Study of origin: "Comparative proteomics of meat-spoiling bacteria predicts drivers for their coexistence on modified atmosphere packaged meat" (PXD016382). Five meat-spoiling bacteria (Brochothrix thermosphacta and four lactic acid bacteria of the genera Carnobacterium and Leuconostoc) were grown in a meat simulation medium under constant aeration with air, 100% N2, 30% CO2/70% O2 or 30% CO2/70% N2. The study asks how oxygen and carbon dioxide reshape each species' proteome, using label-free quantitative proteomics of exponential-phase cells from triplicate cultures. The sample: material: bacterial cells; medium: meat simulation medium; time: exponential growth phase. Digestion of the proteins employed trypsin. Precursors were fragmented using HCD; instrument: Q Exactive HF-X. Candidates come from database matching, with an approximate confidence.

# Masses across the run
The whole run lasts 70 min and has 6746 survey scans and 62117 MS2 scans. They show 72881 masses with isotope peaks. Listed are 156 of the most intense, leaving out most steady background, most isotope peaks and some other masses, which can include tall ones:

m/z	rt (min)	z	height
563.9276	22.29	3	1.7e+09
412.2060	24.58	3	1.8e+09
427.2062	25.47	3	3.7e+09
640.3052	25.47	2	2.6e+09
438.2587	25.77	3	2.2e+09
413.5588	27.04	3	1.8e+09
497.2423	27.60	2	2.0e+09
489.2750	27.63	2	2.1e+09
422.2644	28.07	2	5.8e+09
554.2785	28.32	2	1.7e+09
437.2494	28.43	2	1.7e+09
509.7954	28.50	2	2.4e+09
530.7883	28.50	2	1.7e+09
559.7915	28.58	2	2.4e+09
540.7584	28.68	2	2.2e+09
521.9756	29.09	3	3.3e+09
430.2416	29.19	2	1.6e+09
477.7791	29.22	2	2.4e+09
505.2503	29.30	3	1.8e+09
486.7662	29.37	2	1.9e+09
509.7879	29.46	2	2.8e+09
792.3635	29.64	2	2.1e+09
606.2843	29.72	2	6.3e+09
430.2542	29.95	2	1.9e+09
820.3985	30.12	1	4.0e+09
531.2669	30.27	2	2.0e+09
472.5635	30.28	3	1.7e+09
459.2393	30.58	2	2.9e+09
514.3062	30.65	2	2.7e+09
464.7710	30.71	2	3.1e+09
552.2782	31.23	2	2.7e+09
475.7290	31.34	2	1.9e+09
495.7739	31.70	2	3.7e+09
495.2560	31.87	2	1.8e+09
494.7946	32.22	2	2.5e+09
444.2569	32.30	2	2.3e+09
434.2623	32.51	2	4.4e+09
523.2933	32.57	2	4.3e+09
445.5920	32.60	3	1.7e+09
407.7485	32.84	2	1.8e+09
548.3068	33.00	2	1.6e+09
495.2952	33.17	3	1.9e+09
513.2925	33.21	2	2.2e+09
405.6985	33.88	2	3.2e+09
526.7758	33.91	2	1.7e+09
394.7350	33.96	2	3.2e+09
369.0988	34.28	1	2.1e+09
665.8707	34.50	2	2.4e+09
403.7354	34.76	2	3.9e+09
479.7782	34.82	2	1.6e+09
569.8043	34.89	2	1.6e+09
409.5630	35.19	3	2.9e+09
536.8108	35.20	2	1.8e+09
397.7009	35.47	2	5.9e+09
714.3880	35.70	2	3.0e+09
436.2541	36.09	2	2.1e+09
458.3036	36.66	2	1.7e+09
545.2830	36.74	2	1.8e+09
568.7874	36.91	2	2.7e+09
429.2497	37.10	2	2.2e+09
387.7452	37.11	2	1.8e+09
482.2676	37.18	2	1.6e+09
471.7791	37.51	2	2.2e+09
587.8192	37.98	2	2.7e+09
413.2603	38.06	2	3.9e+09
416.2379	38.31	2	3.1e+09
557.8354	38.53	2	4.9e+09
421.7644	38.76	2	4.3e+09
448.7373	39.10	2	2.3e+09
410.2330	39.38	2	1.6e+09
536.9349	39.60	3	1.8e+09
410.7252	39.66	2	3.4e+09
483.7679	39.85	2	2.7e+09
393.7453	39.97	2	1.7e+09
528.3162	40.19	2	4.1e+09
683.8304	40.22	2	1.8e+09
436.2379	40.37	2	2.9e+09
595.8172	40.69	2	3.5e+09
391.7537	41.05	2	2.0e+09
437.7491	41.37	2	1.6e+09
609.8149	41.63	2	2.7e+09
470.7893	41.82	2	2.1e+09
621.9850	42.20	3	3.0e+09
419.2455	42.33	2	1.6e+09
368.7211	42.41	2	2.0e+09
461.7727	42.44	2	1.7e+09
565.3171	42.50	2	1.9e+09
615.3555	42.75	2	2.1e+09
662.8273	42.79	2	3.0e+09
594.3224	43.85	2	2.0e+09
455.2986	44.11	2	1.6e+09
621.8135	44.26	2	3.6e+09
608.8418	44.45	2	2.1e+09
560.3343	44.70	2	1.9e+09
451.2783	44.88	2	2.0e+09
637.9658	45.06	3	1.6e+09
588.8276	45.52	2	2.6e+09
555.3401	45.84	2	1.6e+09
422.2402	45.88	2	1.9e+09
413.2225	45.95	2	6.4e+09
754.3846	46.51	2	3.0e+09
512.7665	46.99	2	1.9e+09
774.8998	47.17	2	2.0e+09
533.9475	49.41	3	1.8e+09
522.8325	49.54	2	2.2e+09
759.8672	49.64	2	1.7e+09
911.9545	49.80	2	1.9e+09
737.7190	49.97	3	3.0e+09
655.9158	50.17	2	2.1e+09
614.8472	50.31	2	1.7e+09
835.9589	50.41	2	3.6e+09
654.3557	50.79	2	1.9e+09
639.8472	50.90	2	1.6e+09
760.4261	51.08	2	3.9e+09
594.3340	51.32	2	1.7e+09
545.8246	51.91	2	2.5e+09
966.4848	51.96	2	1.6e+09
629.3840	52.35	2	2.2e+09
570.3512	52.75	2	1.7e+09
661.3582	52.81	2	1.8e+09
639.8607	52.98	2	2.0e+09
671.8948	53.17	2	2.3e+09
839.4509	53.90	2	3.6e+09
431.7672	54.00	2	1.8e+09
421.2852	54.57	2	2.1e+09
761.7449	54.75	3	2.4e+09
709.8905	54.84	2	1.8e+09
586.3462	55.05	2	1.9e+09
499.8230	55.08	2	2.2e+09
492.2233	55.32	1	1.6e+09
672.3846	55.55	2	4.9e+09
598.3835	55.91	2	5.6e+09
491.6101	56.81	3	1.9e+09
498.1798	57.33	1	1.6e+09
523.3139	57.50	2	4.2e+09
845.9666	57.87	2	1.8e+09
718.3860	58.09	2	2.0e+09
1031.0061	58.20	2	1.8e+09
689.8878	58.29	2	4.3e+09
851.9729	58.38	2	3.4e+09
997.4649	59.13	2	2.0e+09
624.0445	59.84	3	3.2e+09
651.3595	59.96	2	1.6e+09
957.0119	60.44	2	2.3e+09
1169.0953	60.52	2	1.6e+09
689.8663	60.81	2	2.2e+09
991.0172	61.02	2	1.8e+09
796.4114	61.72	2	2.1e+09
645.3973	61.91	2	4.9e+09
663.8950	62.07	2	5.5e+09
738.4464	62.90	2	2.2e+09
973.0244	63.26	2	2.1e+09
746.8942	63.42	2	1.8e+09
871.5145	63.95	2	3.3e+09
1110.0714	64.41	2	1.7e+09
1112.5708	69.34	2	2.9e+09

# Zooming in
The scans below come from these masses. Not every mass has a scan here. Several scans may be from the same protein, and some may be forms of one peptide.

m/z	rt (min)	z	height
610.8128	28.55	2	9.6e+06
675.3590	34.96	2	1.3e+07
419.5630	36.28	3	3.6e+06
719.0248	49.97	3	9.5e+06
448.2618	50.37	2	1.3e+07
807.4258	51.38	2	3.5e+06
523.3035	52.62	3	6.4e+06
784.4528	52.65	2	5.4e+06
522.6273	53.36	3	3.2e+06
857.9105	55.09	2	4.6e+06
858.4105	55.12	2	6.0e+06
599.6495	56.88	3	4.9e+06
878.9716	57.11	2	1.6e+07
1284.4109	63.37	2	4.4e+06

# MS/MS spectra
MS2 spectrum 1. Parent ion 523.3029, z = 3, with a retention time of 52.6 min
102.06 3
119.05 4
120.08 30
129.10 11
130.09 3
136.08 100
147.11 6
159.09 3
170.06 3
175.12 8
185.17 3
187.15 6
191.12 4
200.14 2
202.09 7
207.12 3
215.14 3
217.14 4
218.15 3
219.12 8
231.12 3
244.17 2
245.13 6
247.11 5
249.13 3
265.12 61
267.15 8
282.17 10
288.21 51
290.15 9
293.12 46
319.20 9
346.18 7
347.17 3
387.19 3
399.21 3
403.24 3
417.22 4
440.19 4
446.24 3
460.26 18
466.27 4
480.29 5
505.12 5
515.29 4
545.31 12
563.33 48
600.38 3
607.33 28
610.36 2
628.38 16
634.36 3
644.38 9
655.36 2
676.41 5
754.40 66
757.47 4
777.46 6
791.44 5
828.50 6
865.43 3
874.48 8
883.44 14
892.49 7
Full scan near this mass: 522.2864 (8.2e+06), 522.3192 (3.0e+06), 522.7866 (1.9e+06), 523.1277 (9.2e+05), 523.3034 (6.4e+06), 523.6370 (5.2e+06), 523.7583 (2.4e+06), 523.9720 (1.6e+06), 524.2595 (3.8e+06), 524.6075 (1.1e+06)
What it could be:
1. KLTDGLYTIPFTAK (99%)
Assignments:
102.06 3 none
119.05 4 none
120.08 30 Imm-F
129.10 11 y1-H2O
130.09 3 y1-NH3
136.08 100 Imm-Y
147.11 6 y1
159.09 3 none
170.06 3 none
175.12 8 none
185.17 3 none
187.15 6 none
191.12 4 none
200.14 2 y2-H2O
202.09 7 none
207.12 3 none
215.14 3 none
217.14 4 none
218.15 3 y2
219.12 8 none
231.12 3 none
244.17 2 none
245.13 6 none
247.11 5 none
249.13 3 none
265.12 61 none
267.15 8 none
282.17 10 y5^2
288.21 51 none
290.15 9 none
293.12 46 none
319.20 9 y3
346.18 7 internal-PFT
347.17 3 none
387.19 3 internal-LTDG
399.21 3 none
403.24 3 none
417.22 4 internal-PFTA
440.19 4 none
446.24 3 none
460.26 18 none
466.27 4 y4
480.29 5 none
505.12 5 none
515.29 4 b5
545.31 12 y5-H2O
563.33 48 y5
600.38 3 a6
607.33 28 none
610.36 2 b6-H2O
628.38 16 b6
634.36 3 none
644.38 9 none
655.36 2 none
676.41 5 y6
754.40 66 none
757.47 4 none
777.46 6 y7
791.44 5 b7
828.50 6 none
865.43 3 none
874.48 8 b8-H2O
883.44 14 none
892.49 7 b8
Likely co-fragmented peptide: YEFFGDLR [z=2] - y1 at 175.12, y2 at 288.21, b2 at 293.12, y3 at 403.24, b3 at 440.19, y4 at 460.26, y5 at 607.33, y6 at 754.40, y7 at 883.44

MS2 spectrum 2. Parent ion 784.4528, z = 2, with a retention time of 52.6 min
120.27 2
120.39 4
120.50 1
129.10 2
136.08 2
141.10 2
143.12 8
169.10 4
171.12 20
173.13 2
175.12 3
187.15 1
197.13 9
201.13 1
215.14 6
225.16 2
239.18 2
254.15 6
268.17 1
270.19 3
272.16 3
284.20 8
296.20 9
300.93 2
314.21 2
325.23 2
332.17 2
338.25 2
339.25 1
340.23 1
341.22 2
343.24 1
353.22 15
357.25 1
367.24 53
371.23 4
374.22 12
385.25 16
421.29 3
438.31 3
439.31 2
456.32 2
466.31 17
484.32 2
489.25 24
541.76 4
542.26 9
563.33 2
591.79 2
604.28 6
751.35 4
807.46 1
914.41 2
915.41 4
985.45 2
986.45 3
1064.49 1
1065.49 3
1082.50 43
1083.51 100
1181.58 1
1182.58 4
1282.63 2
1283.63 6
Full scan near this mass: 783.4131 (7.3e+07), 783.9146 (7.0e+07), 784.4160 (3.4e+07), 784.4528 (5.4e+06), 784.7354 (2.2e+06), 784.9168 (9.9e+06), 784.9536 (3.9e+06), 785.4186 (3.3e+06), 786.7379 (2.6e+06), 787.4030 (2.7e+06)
What it could be: no reliable match

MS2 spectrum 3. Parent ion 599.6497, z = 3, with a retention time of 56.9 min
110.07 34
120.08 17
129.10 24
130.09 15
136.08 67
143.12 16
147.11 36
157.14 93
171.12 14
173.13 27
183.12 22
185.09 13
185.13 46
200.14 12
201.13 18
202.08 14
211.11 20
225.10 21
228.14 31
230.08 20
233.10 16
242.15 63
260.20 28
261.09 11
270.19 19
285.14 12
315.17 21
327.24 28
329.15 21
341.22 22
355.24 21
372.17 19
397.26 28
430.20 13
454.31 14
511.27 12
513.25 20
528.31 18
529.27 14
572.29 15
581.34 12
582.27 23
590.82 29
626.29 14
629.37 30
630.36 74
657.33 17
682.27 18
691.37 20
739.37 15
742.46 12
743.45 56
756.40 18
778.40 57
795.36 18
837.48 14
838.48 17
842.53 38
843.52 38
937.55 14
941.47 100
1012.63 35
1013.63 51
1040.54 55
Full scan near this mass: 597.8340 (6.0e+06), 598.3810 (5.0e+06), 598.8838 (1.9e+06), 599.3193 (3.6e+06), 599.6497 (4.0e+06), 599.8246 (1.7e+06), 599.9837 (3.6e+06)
What it could be:
1. INSIDNVVYSYMHIK with an M+1 precursor (99%)
Assignments:
110.07 34 Imm-H
120.08 17 none
129.10 24 y1-H2O
130.09 15 y1-NH3
136.08 67 Imm-Y
143.12 16 none
147.11 36 y1
157.14 93 none
171.12 14 none
173.13 27 none
183.12 22 none
185.09 13 none
185.13 46 none
200.14 12 a2
201.13 18 none
202.08 14 none
211.11 20 b2-NH3
225.10 21 none
228.14 31 b2
230.08 20 none
233.10 16 none
242.15 63 none
260.20 28 y2
261.09 11 none
270.19 19 none
285.14 12 none
315.17 21 b3
327.24 28 none
329.15 21 internal-DNV
341.22 22 none
355.24 21 none
372.17 19 none
397.26 28 y3
430.20 13 internal-NSID
454.31 14 none
511.27 12 none
513.25 20 none
528.31 18 y4
529.27 14 none
572.29 15 none
581.34 12 none
582.27 23 none
590.82 29 none
626.29 14 none
629.37 30 none
630.36 74 none
657.33 17 b6
682.27 18 none
691.37 20 y5
739.37 15 b7-NH3
742.46 12 none
743.45 56 none
756.40 18 b7
778.40 57 y6
795.36 18 none
837.48 14 none
838.48 17 none
842.53 38 none
843.52 38 none
937.55 14 none
941.47 100 y7
1012.63 35 none
1013.63 51 none
1040.54 55 y8

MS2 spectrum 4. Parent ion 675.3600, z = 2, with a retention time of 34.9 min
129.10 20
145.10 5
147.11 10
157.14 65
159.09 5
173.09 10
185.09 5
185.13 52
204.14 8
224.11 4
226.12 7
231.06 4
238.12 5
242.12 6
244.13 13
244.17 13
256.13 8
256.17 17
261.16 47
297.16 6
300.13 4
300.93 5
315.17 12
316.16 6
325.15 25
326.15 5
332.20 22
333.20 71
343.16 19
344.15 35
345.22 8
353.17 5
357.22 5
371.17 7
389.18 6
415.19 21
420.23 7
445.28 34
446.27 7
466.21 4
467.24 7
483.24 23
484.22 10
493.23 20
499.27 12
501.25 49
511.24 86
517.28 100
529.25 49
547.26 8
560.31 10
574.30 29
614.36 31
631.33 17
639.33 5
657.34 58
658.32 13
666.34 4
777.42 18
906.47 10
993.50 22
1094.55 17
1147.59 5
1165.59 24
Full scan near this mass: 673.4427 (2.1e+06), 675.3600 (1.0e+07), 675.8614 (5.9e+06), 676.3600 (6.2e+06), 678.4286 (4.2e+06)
What it could be:
1. AIATSEYPTATPK (98%)
Assignments:
129.10 20 y1-H2O
145.10 5 none
147.11 10 y1
157.14 65 a2
159.09 5 none
173.09 10 none
185.09 5 none
185.13 52 b2
204.14 8 none
224.11 4 none
226.12 7 none
231.06 4 none
238.12 5 none
242.12 6 none
244.13 13 none
244.17 13 y2
256.13 8 none
256.17 17 b3
261.16 47 none
297.16 6 none
300.13 4 none
300.93 5 none
315.17 12 none
316.16 6 none
325.15 25 none
326.15 5 none
332.20 22 none
333.20 71 none
343.16 19 none
344.15 35 none
345.22 8 y3
353.17 5 none
357.22 5 b4
371.17 7 none
389.18 6 none
415.19 21 none
420.23 7 none
445.28 34 none
446.27 7 none
466.21 4 none
467.24 7 none
483.24 23 none
484.22 10 none
493.23 20 none
499.27 12 none
501.25 49 none
511.24 86 none
517.28 100 none
529.25 49 none
547.26 8 none
560.31 10 none
574.30 29 none
614.36 31 y6
631.33 17 y12-NH3^2
639.33 5 none
657.34 58 none
658.32 13 none
666.34 4 none
777.42 18 y7
906.47 10 y8
993.50 22 y9
1094.55 17 y10
1147.59 5 y11-H2O
1165.59 24 y11

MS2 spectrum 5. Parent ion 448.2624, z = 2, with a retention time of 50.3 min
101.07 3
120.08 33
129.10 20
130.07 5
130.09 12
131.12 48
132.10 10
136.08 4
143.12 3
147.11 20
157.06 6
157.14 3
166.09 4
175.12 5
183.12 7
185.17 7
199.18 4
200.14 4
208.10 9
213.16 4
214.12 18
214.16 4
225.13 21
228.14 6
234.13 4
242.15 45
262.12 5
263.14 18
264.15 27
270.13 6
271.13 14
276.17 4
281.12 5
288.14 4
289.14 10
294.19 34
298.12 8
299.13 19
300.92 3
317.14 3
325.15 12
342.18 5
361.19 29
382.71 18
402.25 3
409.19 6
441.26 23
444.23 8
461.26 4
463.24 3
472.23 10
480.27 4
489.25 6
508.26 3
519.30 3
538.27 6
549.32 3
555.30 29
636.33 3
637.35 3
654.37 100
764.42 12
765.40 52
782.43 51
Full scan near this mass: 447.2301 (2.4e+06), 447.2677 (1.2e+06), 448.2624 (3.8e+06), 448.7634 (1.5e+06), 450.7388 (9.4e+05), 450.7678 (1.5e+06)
What it could be:
1. IQVNFFK (99%)
Assignments:
101.07 3 Imm-Q
120.08 33 Imm-F
129.10 20 y1-H2O
130.07 5 none
130.09 12 y1-NH3
131.12 48 none
132.10 10 none
136.08 4 none
143.12 3 none
147.11 20 y1
157.06 6 none
157.14 3 none
166.09 4 none
175.12 5 none
183.12 7 none
185.17 7 none
199.18 4 none
200.14 4 internal-QV-CO
208.10 9 none
213.16 4 none
214.12 18 internal-VN
214.16 4 a2
225.13 21 b2-NH3
228.14 6 internal-QV
234.13 4 internal-NF-CO
242.15 45 b2
262.12 5 internal-NF
263.14 18 none
264.15 27 none
270.13 6 none
271.13 14 none
276.17 4 y2-H2O
281.12 5 none
288.14 4 none
289.14 10 none
294.19 34 y2
298.12 8 none
299.13 19 none
300.92 3 none
317.14 3 none
325.15 12 none
342.18 5 internal-QVN
361.19 29 internal-VNF
382.71 18 none
402.25 3 none
409.19 6 internal-NFF
441.26 23 y3
444.23 8 none
461.26 4 none
463.24 3 none
472.23 10 none
480.27 4 none
489.25 6 internal-QVNF
508.26 3 internal-VNFF
519.30 3 none
538.27 6 y4-NH3
549.32 3 none
555.30 29 y4
636.33 3 none
637.35 3 y5-NH3
654.37 100 y5
764.42 12 none
765.40 52 y6-NH3
782.43 51 y6

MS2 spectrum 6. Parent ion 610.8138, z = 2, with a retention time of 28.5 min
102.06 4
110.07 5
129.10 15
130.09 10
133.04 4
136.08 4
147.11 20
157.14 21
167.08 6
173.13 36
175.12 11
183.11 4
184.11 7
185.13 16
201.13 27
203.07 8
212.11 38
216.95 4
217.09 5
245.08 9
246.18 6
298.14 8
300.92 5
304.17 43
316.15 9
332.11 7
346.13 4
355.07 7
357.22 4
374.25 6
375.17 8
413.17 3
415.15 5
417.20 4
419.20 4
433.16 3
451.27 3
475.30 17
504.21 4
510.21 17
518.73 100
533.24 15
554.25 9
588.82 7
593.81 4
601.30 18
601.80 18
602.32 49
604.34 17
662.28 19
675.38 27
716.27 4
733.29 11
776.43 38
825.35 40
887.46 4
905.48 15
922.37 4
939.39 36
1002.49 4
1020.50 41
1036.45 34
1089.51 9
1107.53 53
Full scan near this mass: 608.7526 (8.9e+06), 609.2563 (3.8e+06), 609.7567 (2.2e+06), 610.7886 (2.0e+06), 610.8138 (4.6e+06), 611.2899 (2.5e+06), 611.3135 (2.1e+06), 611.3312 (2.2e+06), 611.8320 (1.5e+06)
What it could be:
1. ISDETAETQVK (99%)
Assignments:
102.06 4 Imm-E
110.07 5 none
129.10 15 y1-H2O
130.09 10 y1-NH3
133.04 4 none
136.08 4 none
147.11 20 y1
157.14 21 none
167.08 6 none
173.13 36 a2
175.12 11 none
183.11 4 b2-H2O
184.11 7 none
185.13 16 none
201.13 27 b2
203.07 8 none
212.11 38 none
216.95 4 none
217.09 5 none
245.08 9 none
246.18 6 y2
298.14 8 b3-H2O
300.92 5 none
304.17 43 none
316.15 9 b3
332.11 7 internal-SDE
346.13 4 internal-DET
355.07 7 none
357.22 4 y3-NH3
374.25 6 y3
375.17 8 none
413.17 3 none
415.15 5 none
417.20 4 none
419.20 4 none
433.16 3 internal-SDET
451.27 3 none
475.30 17 y4
504.21 4 none
510.21 17 none
518.73 100 none
533.24 15 none
554.25 9 none
588.82 7 none
593.81 4 none
601.30 18 none
601.80 18 none
602.32 49 none
604.34 17 y5
662.28 19 none
675.38 27 y6
716.27 4 none
733.29 11 none
776.43 38 y7
825.35 40 none
887.46 4 y8-H2O
905.48 15 none
922.37 4 none
939.39 36 none
1002.49 4 y9-H2O
1020.50 41 y9
1036.45 34 none
1089.51 9 y10-H2O
1107.53 53 y10
Likely co-fragmented peptide: IAPNYENDER [z=2] - y1 at 175.12, b2 at 185.13, y2 at 304.17, y3 at 419.20, y4 at 533.24, y5 at 662.28, y6 at 825.35, y7 at 939.39, y8 at 1036.45

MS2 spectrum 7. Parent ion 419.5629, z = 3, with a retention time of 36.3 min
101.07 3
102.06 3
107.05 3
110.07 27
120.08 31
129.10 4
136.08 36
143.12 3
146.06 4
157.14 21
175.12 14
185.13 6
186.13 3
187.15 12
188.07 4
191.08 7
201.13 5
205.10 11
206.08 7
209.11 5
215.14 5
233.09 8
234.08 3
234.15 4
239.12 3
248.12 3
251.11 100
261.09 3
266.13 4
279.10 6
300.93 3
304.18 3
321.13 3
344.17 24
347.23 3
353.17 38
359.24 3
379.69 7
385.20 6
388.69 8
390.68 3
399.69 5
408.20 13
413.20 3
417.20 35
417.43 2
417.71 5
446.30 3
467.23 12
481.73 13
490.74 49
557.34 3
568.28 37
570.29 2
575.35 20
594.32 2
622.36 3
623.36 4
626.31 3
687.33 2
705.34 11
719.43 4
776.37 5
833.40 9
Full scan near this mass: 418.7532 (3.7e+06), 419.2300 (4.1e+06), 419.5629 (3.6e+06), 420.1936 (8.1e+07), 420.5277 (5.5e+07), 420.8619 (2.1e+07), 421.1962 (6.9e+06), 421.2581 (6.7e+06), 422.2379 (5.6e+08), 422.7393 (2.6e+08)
What it could be: no peptide assigned

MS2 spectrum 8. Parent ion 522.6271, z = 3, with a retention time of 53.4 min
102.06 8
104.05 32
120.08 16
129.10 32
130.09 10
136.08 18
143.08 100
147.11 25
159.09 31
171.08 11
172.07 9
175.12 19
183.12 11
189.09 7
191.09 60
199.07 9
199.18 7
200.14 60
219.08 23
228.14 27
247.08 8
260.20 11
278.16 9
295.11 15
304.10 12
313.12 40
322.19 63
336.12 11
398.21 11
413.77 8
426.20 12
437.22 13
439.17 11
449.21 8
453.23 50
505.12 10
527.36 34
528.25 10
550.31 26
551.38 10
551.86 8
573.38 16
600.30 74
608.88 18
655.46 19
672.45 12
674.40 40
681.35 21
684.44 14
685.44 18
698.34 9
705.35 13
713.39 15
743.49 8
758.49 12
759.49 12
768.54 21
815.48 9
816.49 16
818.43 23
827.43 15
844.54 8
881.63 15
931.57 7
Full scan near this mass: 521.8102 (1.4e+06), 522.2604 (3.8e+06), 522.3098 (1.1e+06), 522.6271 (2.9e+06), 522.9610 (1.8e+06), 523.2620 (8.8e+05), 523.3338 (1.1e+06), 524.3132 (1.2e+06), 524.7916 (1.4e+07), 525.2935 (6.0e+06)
What it could be:
1. SMMDGYLLKPGIIK (99%)
Assignments:
102.06 8 none
104.05 32 Imm-M
120.08 16 none
129.10 32 y1-H2O
130.09 10 y1-NH3
136.08 18 Imm-Y
143.08 100 none
147.11 25 y1
159.09 31 none
171.08 11 none
172.07 9 none
175.12 19 none
183.12 11 none
189.09 7 none
191.09 60 a2
199.07 9 none
199.18 7 none
200.14 60 none
219.08 23 b2
228.14 27 none
247.08 8 none
260.20 11 y2
278.16 9 none
295.11 15 none
304.10 12 internal-MDG
313.12 40 none
322.19 63 none
336.12 11 internal-DGY
398.21 11 none
413.77 8 none
426.20 12 none
437.22 13 none
439.17 11 none
449.21 8 internal-DGYL
453.23 50 none
505.12 10 none
527.36 34 y5
528.25 10 none
550.31 26 none
551.38 10 none
551.86 8 none
573.38 16 none
600.30 74 none
608.88 18 y11^2
655.46 19 y6
672.45 12 none
674.40 40 y12^2
681.35 21 none
684.44 14 none
685.44 18 none
698.34 9 none
705.35 13 none
713.39 15 none
743.49 8 none
758.49 12 none
759.49 12 none
768.54 21 y7
815.48 9 none
816.49 16 none
818.43 23 none
827.43 15 none
844.54 8 none
881.63 15 y8
931.57 7 none

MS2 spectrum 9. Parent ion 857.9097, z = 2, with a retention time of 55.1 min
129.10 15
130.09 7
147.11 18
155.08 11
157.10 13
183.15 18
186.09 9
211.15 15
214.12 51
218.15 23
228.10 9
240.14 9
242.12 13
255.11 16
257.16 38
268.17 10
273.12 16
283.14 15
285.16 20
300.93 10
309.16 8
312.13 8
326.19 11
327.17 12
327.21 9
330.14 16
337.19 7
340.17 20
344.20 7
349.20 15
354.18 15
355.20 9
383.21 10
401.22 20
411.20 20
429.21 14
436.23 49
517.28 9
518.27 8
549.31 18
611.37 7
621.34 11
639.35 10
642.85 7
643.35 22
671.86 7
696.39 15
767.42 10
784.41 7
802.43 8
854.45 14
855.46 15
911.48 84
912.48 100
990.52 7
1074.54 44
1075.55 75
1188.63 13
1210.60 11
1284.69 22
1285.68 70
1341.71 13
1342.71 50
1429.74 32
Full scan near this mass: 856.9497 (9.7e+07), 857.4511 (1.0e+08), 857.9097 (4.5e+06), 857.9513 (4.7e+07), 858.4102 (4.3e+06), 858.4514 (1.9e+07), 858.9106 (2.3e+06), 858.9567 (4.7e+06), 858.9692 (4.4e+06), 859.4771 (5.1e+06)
What it could be:
1. ASSMQGYFDNPAWLK (60%)
2. another sequence or form (40%)
Assignments:
129.10 15 y1-H2O
130.09 7 y1-NH3
147.11 18 y1
155.08 11 none
157.10 13 none
183.15 18 none
186.09 9 none
211.15 15 none
214.12 51 none
218.15 23 none
228.10 9 b3-H2O
240.14 9 none
242.12 13 none
255.11 16 none
257.16 38 none
268.17 10 none
273.12 16 none
283.14 15 none
285.16 20 none
300.93 10 none
309.16 8 none
312.13 8 none
326.19 11 none
327.17 12 none
327.21 9 none
330.14 16 none
337.19 7 none
340.17 20 none
344.20 7 none
349.20 15 none
354.18 15 none
355.20 9 none
383.21 10 none
401.22 20 none
411.20 20 none
429.21 14 none
436.23 49 none
517.28 9 none
518.27 8 none
549.31 18 none
611.37 7 none
621.34 11 none
639.35 10 none
642.85 7 none
643.35 22 none
671.86 7 none
696.39 15 none
767.42 10 none
784.41 7 none
802.43 8 none
854.45 14 none
855.46 15 none
911.48 84 none
912.48 100 none
990.52 7 y8
1074.54 44 none
1075.55 75 none
1188.63 13 none
1210.60 11 y10
1284.69 22 none
1285.68 70 none
1341.71 13 none
1342.71 50 none
1429.74 32 none

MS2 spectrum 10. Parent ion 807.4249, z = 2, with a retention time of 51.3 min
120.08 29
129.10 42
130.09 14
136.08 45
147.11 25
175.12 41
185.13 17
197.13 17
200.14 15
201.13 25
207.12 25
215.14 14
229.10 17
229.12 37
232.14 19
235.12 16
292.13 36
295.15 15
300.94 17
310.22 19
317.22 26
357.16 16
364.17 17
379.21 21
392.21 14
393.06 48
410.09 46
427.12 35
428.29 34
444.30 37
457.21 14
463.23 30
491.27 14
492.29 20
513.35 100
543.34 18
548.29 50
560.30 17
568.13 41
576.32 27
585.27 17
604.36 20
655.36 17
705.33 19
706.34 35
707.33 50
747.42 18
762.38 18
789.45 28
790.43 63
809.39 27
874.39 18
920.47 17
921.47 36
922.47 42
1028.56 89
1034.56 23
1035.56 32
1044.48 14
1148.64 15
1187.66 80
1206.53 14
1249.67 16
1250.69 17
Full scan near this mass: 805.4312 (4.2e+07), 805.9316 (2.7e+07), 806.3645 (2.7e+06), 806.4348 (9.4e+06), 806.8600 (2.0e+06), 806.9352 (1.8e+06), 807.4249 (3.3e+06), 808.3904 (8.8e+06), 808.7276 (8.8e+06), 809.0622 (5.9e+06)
What it could be:
1. VENNQPYLYLTMK with an M+1 precursor (90%)
Assignments:
120.08 29 none
129.10 42 y1-H2O
130.09 14 y1-NH3
136.08 45 Imm-Y
147.11 25 y1
175.12 41 none
185.13 17 none
197.13 17 none
200.14 15 none
201.13 25 a2
207.12 25 none
215.14 14 none
229.10 17 none
229.12 37 b2
232.14 19 none
235.12 16 none
292.13 36 none
295.15 15 none
300.94 17 none
310.22 19 none
317.22 26 none
357.16 16 none
364.17 17 none
379.21 21 y3
392.21 14 none
393.06 48 none
410.09 46 none
427.12 35 none
428.29 34 none
444.30 37 none
457.21 14 b4
463.23 30 none
491.27 14 none
492.29 20 y4
513.35 100 none
543.34 18 none
548.29 50 none
560.30 17 none
568.13 41 none
576.32 27 none
585.27 17 b5
604.36 20 none
655.36 17 y5
705.33 19 none
706.34 35 none
707.33 50 none
747.42 18 none
762.38 18 none
789.45 28 none
790.43 63 none
809.39 27 none
874.39 18 none
920.47 17 none
921.47 36 none
922.47 42 none
1028.56 89 y8
1034.56 23 none
1035.56 32 none
1044.48 14 none
1148.64 15 none
1187.66 80 none
1206.53 14 none
1249.67 16 none
1250.69 17 none

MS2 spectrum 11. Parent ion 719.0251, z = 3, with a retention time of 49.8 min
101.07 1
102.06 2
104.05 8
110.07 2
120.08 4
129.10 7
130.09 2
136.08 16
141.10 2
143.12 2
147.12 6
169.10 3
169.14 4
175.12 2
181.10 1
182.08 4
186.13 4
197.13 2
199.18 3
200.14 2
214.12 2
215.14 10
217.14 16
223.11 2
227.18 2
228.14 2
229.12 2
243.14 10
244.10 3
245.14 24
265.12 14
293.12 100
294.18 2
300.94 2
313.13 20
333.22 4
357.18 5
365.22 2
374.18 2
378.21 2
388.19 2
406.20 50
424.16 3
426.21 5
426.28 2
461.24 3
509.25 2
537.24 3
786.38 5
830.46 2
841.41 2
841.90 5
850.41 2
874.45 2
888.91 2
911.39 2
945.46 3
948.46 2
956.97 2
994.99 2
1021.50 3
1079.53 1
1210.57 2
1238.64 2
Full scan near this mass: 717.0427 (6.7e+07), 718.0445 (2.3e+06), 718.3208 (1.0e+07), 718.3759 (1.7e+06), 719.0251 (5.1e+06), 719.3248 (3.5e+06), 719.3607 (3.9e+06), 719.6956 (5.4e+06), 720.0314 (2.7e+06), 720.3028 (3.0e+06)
What it could be:
1. IENVQGFEYDHDYLVSVK (90%)
Assignments:
101.07 1 Imm-Q
102.06 2 Imm-E
104.05 8 none
110.07 2 Imm-H
120.08 4 Imm-F
129.10 7 y1-H2O
130.09 2 y1-NH3
136.08 16 Imm-Y
141.10 2 none
143.12 2 none
147.12 6 y1
169.10 3 none
169.14 4 none
175.12 2 none
181.10 1 none
182.08 4 none
186.13 4 none
197.13 2 none
199.18 3 none
200.14 2 none
214.12 2 none
215.14 10 a2
217.14 16 none
223.11 2 none
227.18 2 none
228.14 2 none
229.12 2 none
243.14 10 b2
244.10 3 none
245.14 24 none
265.12 14 none
293.12 100 none
294.18 2 none
300.94 2 none
313.13 20 none
333.22 4 y3
357.18 5 b3
365.22 2 none
374.18 2 none
378.21 2 none
388.19 2 none
406.20 50 none
424.16 3 none
426.21 5 none
426.28 2 none
461.24 3 none
509.25 2 none
537.24 3 none
786.38 5 y13^2
830.46 2 none
841.41 2 y14-H2O^2
841.90 5 y14-NH3^2
850.41 2 y14^2
874.45 2 none
888.91 2 none
911.39 2 none
945.46 3 none
948.46 2 y16-NH3^2
956.97 2 y16^2
994.99 2 none
1021.50 3 y17^2
1079.53 1 none
1210.57 2 none
1238.64 2 none

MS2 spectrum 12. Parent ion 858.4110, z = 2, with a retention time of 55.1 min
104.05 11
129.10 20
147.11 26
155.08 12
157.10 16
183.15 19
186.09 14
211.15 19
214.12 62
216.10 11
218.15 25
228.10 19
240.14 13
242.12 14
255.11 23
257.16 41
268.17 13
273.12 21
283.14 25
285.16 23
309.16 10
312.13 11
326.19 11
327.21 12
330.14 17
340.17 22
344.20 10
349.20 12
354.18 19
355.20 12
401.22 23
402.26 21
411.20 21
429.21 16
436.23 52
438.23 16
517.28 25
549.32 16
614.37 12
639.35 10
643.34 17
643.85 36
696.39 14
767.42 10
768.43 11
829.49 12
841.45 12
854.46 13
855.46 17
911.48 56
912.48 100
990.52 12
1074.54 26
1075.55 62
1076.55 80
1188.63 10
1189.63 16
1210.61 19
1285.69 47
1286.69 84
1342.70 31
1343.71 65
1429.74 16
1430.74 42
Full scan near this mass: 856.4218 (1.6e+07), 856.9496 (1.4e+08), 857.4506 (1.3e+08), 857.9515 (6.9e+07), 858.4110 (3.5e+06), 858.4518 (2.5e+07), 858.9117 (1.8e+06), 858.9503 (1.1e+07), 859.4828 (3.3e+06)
What it could be:
1. ASSMQGYFDNPAWLK with an M+1 precursor (50%)
2. another sequence or form (50%)
Assignments:
104.05 11 Imm-M
129.10 20 none
147.11 26 y1
155.08 12 none
157.10 16 none
183.15 19 none
186.09 14 none
211.15 19 none
214.12 62 none
216.10 11 none
218.15 25 none
228.10 19 b3-H2O
240.14 13 none
242.12 14 none
255.11 23 none
257.16 41 none
268.17 13 none
273.12 21 none
283.14 25 none
285.16 23 none
309.16 10 none
312.13 11 none
326.19 11 none
327.21 12 none
330.14 17 none
340.17 22 none
344.20 10 none
349.20 12 none
354.18 19 none
355.20 12 none
401.22 23 none
402.26 21 none
411.20 21 none
429.21 16 none
436.23 52 none
438.23 16 none
517.28 25 none
549.32 16 none
614.37 12 y5
639.35 10 none
643.34 17 none
643.85 36 none
696.39 14 none
767.42 10 none
768.43 11 none
829.49 12 none
841.45 12 none
854.46 13 none
855.46 17 none
911.48 56 none
912.48 100 none
990.52 12 y8
1074.54 26 none
1075.55 62 none
1076.55 80 none
1188.63 10 none
1189.63 16 none
1210.61 19 y10
1285.69 47 none
1286.69 84 none
1342.70 31 none
1343.71 65 none
1429.74 16 none
1430.74 42 none

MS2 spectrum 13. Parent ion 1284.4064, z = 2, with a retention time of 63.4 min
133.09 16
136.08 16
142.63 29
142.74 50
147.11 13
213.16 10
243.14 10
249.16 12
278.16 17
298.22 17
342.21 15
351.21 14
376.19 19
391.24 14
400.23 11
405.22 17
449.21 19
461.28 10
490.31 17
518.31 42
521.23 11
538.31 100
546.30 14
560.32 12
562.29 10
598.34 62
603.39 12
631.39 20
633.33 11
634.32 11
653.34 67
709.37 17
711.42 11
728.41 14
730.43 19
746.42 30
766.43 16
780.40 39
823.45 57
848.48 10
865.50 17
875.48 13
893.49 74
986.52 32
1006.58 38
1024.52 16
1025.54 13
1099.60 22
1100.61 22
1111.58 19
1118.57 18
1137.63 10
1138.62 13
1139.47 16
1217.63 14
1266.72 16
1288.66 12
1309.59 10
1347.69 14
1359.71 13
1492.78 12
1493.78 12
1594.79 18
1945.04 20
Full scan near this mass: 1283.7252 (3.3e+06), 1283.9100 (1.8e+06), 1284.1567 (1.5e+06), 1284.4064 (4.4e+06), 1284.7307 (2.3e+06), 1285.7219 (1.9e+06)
What it could be: no peptide assigned

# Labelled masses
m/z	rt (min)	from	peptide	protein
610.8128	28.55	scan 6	ISDETAETQVK	NEAT domain-containing protein (A0A7Z8G4K0)
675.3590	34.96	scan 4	AIATSEYPTATPK	NEAT domain-containing protein (A0A7Z8G4K0)
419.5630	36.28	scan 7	unassigned	-
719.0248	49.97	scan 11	IENVQGFEYDHDYLVSVK	NEAT domain-containing protein (A0A7Z8G4K0)
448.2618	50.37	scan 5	IQVNFFK	NEAT domain-containing protein (A0A7Z8G4K0)
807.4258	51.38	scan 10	VENNQPYLYLTMK with an M+1 precursor	NEAT domain-containing protein (A0A7Z8G4K0)
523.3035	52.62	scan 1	KLTDGLYTIPFTAK	NEAT domain-containing protein (A0A7Z8G4K0)
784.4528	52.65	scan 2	unassigned	-
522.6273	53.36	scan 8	SMMDGYLLKPGIIK	NEAT domain-containing protein (A0A7Z8G4K0)
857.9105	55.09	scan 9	ASSMQGYFDNPAWLK (uncertain)	NEAT domain-containing protein (A0A7Z8G4K0), if the peptide is right
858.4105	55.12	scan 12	ASSMQGYFDNPAWLK with an M+1 precursor (only a guess)	NEAT domain-containing protein (A0A7Z8G4K0), if the peptide is right
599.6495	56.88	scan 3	INSIDNVVYSYMHIK with an M+1 precursor	NEAT domain-containing protein (A0A7Z8G4K0)
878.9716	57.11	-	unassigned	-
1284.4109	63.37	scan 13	unassigned	-

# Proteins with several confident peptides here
- Scans 1, 3, 4, 5, 6, 8, 10 and 11: 8 peptides of NEAT domain-containing protein (CKN69_09375, A0A7Z8G4K0). These scans cover residues 41-47, 133-147, 328-354, 523-549, 586-596 and 601-618 of its 717 residues. Scans 9 and 12 may belong here too.